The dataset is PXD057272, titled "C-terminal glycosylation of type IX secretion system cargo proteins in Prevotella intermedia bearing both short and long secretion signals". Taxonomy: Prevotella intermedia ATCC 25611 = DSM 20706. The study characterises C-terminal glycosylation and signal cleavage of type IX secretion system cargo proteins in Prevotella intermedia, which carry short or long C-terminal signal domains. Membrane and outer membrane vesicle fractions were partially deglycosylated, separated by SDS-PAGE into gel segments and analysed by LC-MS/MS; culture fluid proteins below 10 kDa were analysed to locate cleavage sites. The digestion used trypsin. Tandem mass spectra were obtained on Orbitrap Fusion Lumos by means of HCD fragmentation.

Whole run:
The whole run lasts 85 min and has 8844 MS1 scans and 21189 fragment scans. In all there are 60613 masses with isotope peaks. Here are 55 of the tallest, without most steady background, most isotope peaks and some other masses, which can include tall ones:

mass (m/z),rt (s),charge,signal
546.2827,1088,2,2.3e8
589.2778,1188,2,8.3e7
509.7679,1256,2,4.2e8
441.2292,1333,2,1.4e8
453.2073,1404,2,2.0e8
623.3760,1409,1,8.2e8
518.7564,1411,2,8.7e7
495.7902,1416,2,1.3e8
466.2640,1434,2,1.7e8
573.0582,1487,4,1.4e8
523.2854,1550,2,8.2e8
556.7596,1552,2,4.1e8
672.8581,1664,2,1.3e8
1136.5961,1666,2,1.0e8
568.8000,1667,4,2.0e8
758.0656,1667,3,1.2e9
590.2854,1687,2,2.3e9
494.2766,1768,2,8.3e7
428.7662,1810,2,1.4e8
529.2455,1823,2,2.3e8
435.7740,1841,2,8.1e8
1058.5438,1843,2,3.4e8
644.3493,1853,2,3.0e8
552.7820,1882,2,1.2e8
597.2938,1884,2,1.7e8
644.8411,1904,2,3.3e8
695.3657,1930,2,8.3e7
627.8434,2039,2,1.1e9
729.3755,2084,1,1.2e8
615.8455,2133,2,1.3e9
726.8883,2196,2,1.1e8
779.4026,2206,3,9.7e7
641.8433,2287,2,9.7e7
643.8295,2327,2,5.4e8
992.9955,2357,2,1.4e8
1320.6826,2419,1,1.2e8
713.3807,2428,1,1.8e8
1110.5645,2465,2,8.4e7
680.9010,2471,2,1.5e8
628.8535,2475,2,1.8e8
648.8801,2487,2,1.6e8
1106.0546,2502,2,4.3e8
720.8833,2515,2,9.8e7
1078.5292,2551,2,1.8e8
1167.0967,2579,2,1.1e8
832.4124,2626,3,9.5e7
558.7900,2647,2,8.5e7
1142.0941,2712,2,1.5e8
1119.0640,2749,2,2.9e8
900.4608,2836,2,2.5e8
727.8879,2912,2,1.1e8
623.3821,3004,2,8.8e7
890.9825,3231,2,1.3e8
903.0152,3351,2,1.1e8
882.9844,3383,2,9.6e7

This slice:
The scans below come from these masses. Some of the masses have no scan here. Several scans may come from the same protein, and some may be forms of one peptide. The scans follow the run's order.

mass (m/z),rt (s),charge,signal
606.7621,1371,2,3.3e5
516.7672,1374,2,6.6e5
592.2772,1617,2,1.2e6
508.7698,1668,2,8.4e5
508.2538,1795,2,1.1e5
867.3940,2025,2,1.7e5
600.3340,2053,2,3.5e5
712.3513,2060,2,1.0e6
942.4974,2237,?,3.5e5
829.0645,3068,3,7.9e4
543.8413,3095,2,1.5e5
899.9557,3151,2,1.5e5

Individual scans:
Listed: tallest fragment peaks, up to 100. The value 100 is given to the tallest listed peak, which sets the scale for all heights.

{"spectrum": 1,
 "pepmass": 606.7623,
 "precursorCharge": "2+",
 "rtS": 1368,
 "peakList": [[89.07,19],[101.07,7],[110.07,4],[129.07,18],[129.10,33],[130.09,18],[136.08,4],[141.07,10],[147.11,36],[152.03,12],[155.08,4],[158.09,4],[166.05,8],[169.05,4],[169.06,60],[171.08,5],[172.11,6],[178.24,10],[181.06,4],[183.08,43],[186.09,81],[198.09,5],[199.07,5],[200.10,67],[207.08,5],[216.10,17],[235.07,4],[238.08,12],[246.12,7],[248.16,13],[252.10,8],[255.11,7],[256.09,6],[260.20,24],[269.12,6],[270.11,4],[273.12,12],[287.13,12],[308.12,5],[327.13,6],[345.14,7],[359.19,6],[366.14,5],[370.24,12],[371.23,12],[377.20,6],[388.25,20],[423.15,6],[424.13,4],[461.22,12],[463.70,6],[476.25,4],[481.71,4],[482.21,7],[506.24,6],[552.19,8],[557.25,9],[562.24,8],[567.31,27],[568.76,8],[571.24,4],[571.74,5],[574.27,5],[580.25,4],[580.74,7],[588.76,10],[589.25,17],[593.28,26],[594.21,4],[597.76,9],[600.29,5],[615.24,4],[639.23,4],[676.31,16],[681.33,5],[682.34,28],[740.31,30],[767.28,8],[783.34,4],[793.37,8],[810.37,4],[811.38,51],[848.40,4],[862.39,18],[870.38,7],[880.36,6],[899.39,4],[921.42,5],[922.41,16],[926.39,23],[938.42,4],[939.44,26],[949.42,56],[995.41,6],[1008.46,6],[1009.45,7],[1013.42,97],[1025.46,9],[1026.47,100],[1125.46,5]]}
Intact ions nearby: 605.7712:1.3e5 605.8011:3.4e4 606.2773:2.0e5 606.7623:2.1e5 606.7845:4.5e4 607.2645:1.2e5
Match: AQSWM[Oxidation]SEETK
How sure: 99%
Runners-up: none
From: Peptidase M13 (CTI16_08470, A0AAJ3V8S3)
Explained peaks: {"imm. Q": 101.07, "y1-H2O": 129.10, "y1-NH3": 130.09, "y1": 147.11, "a2": 172.11, "b2-NH3": 183.08, "b2": 200.10, "y2": 248.16, "b3-H2O": 269.12, "b3-NH3": 270.11, "b3": 287.13, "y3-H2O": 359.19, "y3": 377.20, "y7++": 463.70, "y4": 506.24, "y9-H2O++": 562.24, "y9++": 571.24, "y5": 593.28, "prec-H2O++": 597.76, "y6-CH4SO": 676.31, "y6": 740.31, "y7-CH4SO": 862.39, "y7": 926.39, "y8-CH4SO": 949.42, "y8-H2O": 995.41, "y8": 1013.42}

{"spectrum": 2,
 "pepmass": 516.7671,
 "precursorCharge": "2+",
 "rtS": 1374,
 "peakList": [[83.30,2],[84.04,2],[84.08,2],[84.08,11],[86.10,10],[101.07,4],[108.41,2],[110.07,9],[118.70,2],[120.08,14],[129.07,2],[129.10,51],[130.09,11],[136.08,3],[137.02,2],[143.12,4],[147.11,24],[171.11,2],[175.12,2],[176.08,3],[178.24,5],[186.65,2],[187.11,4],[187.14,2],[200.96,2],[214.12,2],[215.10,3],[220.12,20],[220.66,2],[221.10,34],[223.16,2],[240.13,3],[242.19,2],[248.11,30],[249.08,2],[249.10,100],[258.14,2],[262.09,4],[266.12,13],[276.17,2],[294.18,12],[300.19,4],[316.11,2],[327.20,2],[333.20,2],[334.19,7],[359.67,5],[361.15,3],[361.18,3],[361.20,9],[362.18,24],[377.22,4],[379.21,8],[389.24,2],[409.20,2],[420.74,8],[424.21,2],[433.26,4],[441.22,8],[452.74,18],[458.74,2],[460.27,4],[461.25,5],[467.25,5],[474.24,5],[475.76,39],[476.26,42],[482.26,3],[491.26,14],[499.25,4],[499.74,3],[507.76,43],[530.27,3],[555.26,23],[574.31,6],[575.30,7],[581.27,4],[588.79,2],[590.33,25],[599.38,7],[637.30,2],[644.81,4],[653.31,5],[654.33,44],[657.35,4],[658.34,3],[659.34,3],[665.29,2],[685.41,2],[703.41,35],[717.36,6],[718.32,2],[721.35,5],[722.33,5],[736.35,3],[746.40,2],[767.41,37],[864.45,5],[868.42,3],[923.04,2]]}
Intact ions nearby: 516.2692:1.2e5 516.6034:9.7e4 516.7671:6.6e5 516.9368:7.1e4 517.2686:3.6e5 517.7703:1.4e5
Match: QHIVNM[Oxidation]FK
How sure: 99%
Runners-up: none
From: Peptidase M13 (CTI16_08470, A0AAJ3V8S3)
Explained peaks: {"imm. Q-NH3": 84.04, "imm. K-NH3": 84.08, "imm. L/I": 86.10, "a1": 101.07, "imm. H": 110.07, "imm. F": 120.08, "y1-H2O": 129.10, "y1-NH3": 130.09, "y1": 147.11, "int VN": 214.12, "b2-H2O": 248.11, "b2-NH3": 249.10, "int NM[Oxidation]": 262.09, "b2": 266.12, "y2-H2O": 276.17, "y2": 294.18, "int IVN": 327.20, "int VNM[Oxidation]": 361.15, "b6-H2O++": 361.18, "b3-H2O": 361.20, "b3-NH3": 362.18, "y3-CH4SO": 377.22, "b3": 379.21, "y7-CH4SO++": 420.74, "y3": 441.22, "y7++": 452.74, "b4-H2O": 460.27, "b4-NH3": 461.25, "int IVNM[Oxidation]": 474.24, "y4-CH4SO": 491.26, "prec-H2O++": 507.76, "y4": 555.26, "b5-H2O": 574.31, "b5-NH3": 575.30, "y5-CH4SO": 590.33, "y5-NH3": 637.30, "y5": 654.33, "y6-CH4SO": 703.41, "b6-H2O": 721.35, "b6-NH3": 722.33, "y6": 767.41, "b7-H2O": 868.42}

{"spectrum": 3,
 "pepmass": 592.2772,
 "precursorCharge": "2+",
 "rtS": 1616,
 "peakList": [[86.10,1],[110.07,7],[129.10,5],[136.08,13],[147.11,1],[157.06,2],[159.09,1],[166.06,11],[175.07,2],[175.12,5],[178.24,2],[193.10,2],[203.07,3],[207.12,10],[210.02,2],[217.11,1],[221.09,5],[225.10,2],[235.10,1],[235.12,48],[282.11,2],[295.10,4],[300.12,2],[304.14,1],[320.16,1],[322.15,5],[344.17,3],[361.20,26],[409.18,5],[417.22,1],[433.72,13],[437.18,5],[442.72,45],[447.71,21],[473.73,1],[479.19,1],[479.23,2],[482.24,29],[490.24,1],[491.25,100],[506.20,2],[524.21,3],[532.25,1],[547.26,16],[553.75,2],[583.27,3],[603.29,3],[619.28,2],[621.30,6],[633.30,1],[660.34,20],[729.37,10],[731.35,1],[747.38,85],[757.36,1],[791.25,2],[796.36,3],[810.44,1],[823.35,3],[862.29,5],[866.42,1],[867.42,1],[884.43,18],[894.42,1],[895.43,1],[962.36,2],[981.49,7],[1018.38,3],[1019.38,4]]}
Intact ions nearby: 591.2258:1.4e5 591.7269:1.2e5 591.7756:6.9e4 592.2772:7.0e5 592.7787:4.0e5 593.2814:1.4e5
Match: SDPHSLGEWR
How sure: 99%
Runners-up: none
From: Peptidase M13 (CTI16_08470, A0AAJ3V8S3)
Explained peaks: {"imm. L/I": 86.10, "imm. H": 110.07, "imm. W": 159.09, "a2": 175.07, "y1": 175.12, "b2": 203.07, "int PH-CO": 207.12, "int HS": 225.10, "int PH": 235.12, "b3-H2O": 282.11, "b3": 300.12, "int PHS-H2O": 304.14, "int PHS": 322.15, "y2-NH3": 344.17, "y2": 361.20, "a4": 409.18, "y7-H2O++": 433.72, "b4": 437.18, "y7++": 442.72, "y8-H2O++": 482.24, "y3": 490.24, "y8++": 491.25, "b5-H2O": 506.20, "b5": 524.21, "y4": 547.26, "prec-H2O++": 583.27, "b6-H2O": 619.28, "int PHSLGE": 621.30, "y5": 660.34, "y6-H2O": 729.37, "y6": 747.38, "b8": 823.35, "y7-H2O": 866.42, "y7": 884.43, "y8": 981.49}

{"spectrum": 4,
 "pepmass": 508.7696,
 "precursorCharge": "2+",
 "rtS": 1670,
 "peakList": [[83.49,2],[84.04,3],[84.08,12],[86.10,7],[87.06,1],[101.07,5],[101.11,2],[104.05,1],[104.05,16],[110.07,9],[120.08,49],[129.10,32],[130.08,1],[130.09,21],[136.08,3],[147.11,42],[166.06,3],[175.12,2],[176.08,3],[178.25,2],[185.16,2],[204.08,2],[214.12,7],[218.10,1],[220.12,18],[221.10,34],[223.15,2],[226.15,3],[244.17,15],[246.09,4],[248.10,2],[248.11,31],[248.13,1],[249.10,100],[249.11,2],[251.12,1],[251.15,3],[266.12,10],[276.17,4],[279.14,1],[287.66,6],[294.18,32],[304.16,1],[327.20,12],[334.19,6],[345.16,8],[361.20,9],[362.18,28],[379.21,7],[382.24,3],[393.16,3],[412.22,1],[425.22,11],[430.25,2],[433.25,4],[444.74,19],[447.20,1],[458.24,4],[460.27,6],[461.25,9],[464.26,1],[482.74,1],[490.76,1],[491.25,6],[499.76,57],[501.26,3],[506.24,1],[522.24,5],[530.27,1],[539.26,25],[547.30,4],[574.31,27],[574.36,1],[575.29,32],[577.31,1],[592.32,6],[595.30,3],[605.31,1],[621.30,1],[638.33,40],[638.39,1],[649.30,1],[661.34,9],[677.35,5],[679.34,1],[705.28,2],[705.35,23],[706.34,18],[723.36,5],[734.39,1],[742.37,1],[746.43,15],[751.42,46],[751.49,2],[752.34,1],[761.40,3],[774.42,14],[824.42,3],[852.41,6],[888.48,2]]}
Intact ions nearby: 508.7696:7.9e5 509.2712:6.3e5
Against scan 2, the neutral mass is about 16.00 Da lighter. Recurring here: that scan's b2, b3, y1 and y2. Moved by the same mass, divided by the ion's charge: that scan's y3 to 425.22, y4 to 539.26, y5 to 638.33, y6 to 751.42, y7++ to 444.74.
Match: QHIVNMFK
How sure: 99%
Runners-up: none
From: Peptidase M13 (CTI16_08470, A0AAJ3V8S3)
Explained peaks: {"imm. Q-NH3": 84.04, "imm. K-NH3": 84.08, "imm. L/I": 86.10, "imm. N": 87.06, "a1": 101.07, "imm. K": 101.11, "imm. M": 104.05, "imm. H": 110.07, "imm. F": 120.08, "y1-H2O": 129.10, "y1-NH3": 130.09, "y1": 147.11, "int VN": 214.12, "int NM-CO": 218.10, "int HI-CO": 223.15, "int NM": 246.09, "b2-H2O": 248.11, "b2-NH3": 249.10, "int HI": 251.15, "b2": 266.12, "y2-H2O": 276.17, "b5-H2O++": 287.66, "y2": 294.18, "int IVN": 327.20, "int VNM": 345.16, "b3-H2O": 361.20, "b6++": 362.18, "b3": 379.21, "int NMF": 393.16, "y3": 425.22, "y7++": 444.74, "int IVNM": 458.24, "b4-H2O": 460.27, "b4-NH3": 461.25, "int HIVN": 464.26, "prec-H2O++": 499.76, "y4-NH3": 522.24, "y4": 539.26, "b5-H2O": 574.31, "b5-NH3": 575.29, "b5": 592.32, "y5-NH3": 621.30, "y5": 638.33, "b6-H2O": 705.35, "b6-NH3": 706.34, "b6": 723.36, "y6-NH3": 734.39, "y6": 751.42, "b7-H2O": 852.41, "y7": 888.48}

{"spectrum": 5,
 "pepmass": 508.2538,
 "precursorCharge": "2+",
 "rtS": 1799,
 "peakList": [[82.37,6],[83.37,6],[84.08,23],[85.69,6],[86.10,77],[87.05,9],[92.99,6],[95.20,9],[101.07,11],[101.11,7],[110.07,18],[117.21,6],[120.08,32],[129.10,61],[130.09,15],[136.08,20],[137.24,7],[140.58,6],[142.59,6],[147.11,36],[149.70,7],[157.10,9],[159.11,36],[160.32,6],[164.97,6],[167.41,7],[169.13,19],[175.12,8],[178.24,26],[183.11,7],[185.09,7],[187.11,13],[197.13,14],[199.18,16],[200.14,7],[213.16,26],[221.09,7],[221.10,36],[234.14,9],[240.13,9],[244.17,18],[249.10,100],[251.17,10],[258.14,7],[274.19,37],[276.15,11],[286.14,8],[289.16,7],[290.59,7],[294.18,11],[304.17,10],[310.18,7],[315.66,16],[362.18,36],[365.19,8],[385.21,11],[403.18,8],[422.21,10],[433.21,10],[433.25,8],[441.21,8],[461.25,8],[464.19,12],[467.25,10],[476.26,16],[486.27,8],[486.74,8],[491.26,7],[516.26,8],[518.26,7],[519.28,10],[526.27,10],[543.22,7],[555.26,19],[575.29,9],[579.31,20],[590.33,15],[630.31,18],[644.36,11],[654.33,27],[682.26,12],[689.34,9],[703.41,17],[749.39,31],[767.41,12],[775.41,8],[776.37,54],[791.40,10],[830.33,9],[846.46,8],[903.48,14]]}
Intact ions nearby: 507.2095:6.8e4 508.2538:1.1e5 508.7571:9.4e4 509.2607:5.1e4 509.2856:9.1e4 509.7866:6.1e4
Against scan 2, this peptide measures about 17.03 Da lighter. Shared peaks include scan 2's y1, y2, y3, y4, y5 and y6. Moved by the same mass: that scan's b2 to 249.10, b3 to 362.18.
Match: [Gln->pyro-Glu]-QHIVNM[Oxidation]FK
How sure: 99%
Runners-up: none
From: Peptidase M13 (CTI16_08470, A0AAJ3V8S3)
Explained peaks: {"imm. K-NH3": 84.08, "imm. L/I": 86.10, "imm. N": 87.05, "imm. Q": 101.07, "imm. K": 101.11, "imm. H": 110.07, "imm. F": 120.08, "y1-H2O": 129.10, "y1-NH3": 130.09, "y1": 147.11, "a2": 221.10, "b2": 249.10, "y2": 294.18, "b3": 362.18, "y3": 441.21, "b4": 461.25, "prec-CH4SO++": 476.26, "y4-CH4SO": 491.26, "y4": 555.26, "b5": 575.29, "y5-CH4SO": 590.33, "y5": 654.33, "y6-CH4SO": 703.41, "y6": 767.41}
Further peaks fit a co-eluting peptide: GAHHLNVNVFGVEK (3+), giving y2 276.15, b4 403.18, b5 516.26, y5 579.31, b6 630.31

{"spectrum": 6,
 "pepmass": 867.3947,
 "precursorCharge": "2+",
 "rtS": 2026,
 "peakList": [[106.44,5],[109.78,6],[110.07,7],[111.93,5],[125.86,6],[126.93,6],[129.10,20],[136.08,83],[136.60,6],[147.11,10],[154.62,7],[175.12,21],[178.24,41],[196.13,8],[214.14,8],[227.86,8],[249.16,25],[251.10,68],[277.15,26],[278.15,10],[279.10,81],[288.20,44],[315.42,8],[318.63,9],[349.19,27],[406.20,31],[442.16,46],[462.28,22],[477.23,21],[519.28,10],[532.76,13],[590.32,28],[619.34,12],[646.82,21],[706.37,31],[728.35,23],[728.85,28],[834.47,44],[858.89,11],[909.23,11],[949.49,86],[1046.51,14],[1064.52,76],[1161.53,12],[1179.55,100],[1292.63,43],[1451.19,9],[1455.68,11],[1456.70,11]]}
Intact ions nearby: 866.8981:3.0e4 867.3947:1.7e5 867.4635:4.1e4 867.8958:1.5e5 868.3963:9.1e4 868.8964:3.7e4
Match: DYYLDN[Deamidated]DKSTTEIR
How sure: 99%
Runners-up: none
From: Peptidase M13 (CTI16_08470, A0AAJ3V8S3)
Explained peaks: {"imm. Y": 136.08, "y1": 175.12, "int YL-CO": 249.16, "a2": 251.10, "int YL": 277.15, "b2": 279.10, "y2": 288.20, "b3": 442.16, "y9++": 532.76, "y5": 619.34, "y11++": 646.82, "y6": 706.37, "y12++": 728.35, "y12++ isotope": 728.85, "y7": 834.47, "prec-NH3++": 858.89, "y8": 949.49, "y9-H2O": 1046.51, "y9": 1064.52, "y10-H2O": 1161.53, "y10": 1179.55, "y11": 1292.63}

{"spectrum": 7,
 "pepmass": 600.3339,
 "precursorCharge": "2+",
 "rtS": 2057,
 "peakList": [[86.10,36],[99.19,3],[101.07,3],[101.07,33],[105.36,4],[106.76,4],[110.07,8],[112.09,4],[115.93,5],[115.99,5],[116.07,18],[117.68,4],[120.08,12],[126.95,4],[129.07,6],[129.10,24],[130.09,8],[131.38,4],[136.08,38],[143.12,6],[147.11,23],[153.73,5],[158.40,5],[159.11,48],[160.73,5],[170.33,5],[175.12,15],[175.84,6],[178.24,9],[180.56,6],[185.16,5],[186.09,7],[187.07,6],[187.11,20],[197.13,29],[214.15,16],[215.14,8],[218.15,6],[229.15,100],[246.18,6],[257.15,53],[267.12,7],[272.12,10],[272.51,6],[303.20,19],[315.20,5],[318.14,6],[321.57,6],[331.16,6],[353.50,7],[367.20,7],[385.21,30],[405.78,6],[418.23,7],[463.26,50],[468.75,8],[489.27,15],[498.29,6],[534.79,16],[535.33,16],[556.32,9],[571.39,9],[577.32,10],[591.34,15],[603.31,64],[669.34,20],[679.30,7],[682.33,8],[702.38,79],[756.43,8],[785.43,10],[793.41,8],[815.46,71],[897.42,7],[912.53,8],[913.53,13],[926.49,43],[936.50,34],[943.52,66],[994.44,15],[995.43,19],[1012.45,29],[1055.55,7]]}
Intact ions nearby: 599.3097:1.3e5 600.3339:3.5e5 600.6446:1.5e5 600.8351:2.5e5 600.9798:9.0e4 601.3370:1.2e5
Match: LE[Methyl]QLVNADGVK
How sure: 90%
Runners-up: none
From: Peptidase M13 (CTI16_08470, A0AAJ3V8S3)
Explained peaks: {"imm. L/I": 86.10, "imm. Q": 101.07, "y1-H2O": 129.10, "y1-NH3": 130.09, "y1": 147.11, "int NA": 186.09, "int AD": 187.07, "a2": 229.15, "y2": 246.18, "b2": 257.15, "int E[Methyl]Q": 272.12, "y3": 303.20, "b3-H2O": 367.20, "b3": 385.21, "y4": 418.23, "y9-H2O++": 463.26, "y5": 489.27, "b4": 498.29, "y10-H2O++": 534.79, "y6": 603.31, "y7": 702.38, "y8": 815.46, "y9-NH3": 926.49, "y9": 943.52}

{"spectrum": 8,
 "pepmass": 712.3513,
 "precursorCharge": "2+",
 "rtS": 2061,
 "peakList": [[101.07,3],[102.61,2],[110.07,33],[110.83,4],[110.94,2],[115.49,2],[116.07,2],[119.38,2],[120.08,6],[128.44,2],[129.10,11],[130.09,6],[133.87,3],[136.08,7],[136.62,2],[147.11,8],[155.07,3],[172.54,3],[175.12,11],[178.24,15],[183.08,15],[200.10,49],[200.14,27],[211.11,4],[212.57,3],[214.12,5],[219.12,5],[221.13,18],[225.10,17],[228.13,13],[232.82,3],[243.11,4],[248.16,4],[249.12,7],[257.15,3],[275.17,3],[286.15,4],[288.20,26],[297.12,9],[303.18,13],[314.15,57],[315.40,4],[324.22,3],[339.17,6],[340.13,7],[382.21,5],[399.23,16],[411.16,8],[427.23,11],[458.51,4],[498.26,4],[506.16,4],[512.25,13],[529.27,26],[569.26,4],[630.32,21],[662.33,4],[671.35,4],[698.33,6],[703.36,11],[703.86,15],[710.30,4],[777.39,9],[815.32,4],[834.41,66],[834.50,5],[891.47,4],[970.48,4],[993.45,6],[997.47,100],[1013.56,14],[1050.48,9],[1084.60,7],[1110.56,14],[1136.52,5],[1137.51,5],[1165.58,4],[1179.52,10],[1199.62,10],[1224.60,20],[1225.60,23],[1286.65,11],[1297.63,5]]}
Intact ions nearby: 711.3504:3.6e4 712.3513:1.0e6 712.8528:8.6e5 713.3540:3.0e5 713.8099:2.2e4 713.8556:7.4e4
Match: AQNIYGFTPEQR
How sure: 99%
Runners-up: none
From: Peptidase M13 (CTI16_08470, A0AAJ3V8S3)
Explained peaks: {"imm. Q": 101.07, "imm. F": 120.08, "imm. Y": 136.08, "y1": 175.12, "b2-NH3": 183.08, "b2": 200.10, "int NI-CO": 200.14, "int FT-CO": 221.13, "int NI": 228.13, "int QN": 243.11, "int FT": 249.12, "a3": 286.15, "b3-NH3": 297.12, "y2": 303.18, "b3": 314.15, "a4": 399.23, "b4": 427.23, "y4-NH3": 512.25, "y4": 529.27, "y5": 630.32, "y6": 777.39, "y7": 834.41, "y8": 997.47, "y9": 1110.56, "y10": 1224.60, "y10 isotope": 1225.60}

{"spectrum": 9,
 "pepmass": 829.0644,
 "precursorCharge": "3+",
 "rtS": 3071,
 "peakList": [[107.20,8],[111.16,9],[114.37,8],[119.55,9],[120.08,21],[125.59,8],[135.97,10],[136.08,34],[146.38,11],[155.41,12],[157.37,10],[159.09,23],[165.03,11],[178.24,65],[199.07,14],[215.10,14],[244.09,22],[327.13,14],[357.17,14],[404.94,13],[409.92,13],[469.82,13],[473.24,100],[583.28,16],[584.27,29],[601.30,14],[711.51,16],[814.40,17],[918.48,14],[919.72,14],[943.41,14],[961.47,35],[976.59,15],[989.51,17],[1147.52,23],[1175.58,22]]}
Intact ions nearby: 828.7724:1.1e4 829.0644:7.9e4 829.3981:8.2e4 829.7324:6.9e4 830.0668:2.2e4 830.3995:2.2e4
Match: VN[Deamidated]GALPHIDAWYDAFNVQPNDK
How sure: 90%
Runners-up: none
From: Peptidase M13 (CTI16_08470, A0AAJ3V8S3)
Explained peaks: {"imm. F": 120.08, "imm. Y": 136.08, "imm. W": 159.09, "b2": 215.10, "int N[Deamidated]GA": 244.09, "int PND": 327.13, "y4": 473.24, "y5-H2O": 583.28, "y5-NH3": 584.27, "y5": 601.30, "y7": 814.40, "y8": 961.47, "b10": 989.51, "y10": 1147.52, "b11": 1175.58}

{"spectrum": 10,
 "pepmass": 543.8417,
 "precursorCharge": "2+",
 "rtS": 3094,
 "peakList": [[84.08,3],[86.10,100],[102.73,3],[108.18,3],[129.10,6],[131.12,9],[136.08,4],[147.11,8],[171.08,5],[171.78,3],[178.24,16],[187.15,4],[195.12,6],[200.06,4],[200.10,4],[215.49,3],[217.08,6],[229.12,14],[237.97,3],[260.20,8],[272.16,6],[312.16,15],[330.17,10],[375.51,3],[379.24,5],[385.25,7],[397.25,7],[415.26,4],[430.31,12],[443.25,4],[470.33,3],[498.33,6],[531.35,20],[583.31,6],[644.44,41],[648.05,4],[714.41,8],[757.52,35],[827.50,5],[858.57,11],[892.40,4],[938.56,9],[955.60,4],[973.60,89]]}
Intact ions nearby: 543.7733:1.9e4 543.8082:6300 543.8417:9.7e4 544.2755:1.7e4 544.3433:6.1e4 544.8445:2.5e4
Match: IN[Deamidated]TILTGLLK
How sure: 99%
Runners-up: none
From: Peptidase M13 (CTI16_08470, A0AAJ3V8S3)
Explained peaks: {"imm. K-NH3": 84.08, "imm. L/I": 86.10, "y1-H2O": 129.10, "y1": 147.11, "int N[Deamidated]T": 217.08, "b2": 229.12, "y2": 260.20, "int LTG": 272.16, "b3-H2O": 312.16, "b3": 330.17, "int ILTG": 385.25, "a4": 415.26, "y4": 430.31, "b4": 443.25, "y5": 531.35, "y6": 644.44, "b7": 714.41, "y7": 757.52, "b8": 827.50, "y8": 858.57, "y9": 973.60}

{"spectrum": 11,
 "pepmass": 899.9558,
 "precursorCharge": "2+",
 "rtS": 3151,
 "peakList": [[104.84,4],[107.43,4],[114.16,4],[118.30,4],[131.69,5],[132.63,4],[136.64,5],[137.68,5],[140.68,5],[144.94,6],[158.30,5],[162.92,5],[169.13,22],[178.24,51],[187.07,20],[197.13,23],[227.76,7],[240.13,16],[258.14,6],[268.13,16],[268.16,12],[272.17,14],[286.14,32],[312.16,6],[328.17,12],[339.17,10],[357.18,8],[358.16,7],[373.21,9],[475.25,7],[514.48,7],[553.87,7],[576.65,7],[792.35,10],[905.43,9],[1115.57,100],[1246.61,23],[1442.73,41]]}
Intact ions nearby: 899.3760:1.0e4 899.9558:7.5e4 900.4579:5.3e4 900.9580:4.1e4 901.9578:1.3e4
Match: EGVAPVMPLLNEMEAAK
How sure: 90%
Runners-up: none
From: Peptidase M13 (CTI16_08470, A0AAJ3V8S3)
Explained peaks: {"int PV-CO": 169.13, "b2": 187.07, "int PV": 197.13, "a3": 258.14, "b3-H2O": 268.13, "int VAP": 268.16, "b3": 286.14, "int PVM": 328.17, "b4-H2O": 339.17, "b4": 357.18, "y7": 792.35, "y8": 905.43, "y10": 1115.57, "y11": 1246.61, "y13": 1442.73}

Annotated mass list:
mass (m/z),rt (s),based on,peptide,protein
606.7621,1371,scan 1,AQSWM[Oxidation]SEETK,Peptidase M13 (A0AAJ3V8S3)
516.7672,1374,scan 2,QHIVNM[Oxidation]FK,Peptidase M13 (A0AAJ3V8S3)
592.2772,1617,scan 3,SDPHSLGEWR,Peptidase M13 (A0AAJ3V8S3)
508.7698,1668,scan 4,QHIVNMFK,Peptidase M13 (A0AAJ3V8S3)
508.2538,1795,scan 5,[Gln->pyro-Glu]-QHIVNM[Oxidation]FK,Peptidase M13 (A0AAJ3V8S3)
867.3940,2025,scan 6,DYYLDN[Deamidated]DKSTTEIR,Peptidase M13 (A0AAJ3V8S3)
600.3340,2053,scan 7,LE[Methyl]QLVNADGVK,Peptidase M13 (A0AAJ3V8S3)
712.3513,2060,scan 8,AQNIYGFTPEQR,Peptidase M13 (A0AAJ3V8S3)
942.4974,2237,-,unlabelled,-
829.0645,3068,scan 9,VN[Deamidated]GALPHIDAWYDAFNVQPNDK,Peptidase M13 (A0AAJ3V8S3)
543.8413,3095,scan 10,IN[Deamidated]TILTGLLK,Peptidase M13 (A0AAJ3V8S3)
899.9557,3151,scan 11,EGVAPVMPLLNEMEAAK,Peptidase M13 (A0AAJ3V8S3)

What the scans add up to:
- Scans 1, 2, 3, 4, 5, 6, 7, 8, 9, 10 and 11: 9 peptides of Peptidase M13 (CTI16_08470, A0AAJ3V8S3). These scans cover residues 77-86, 114-130, 180-193, 198-205, 262-272, 393-402, 599-610 and 634-665 of its 677 residues.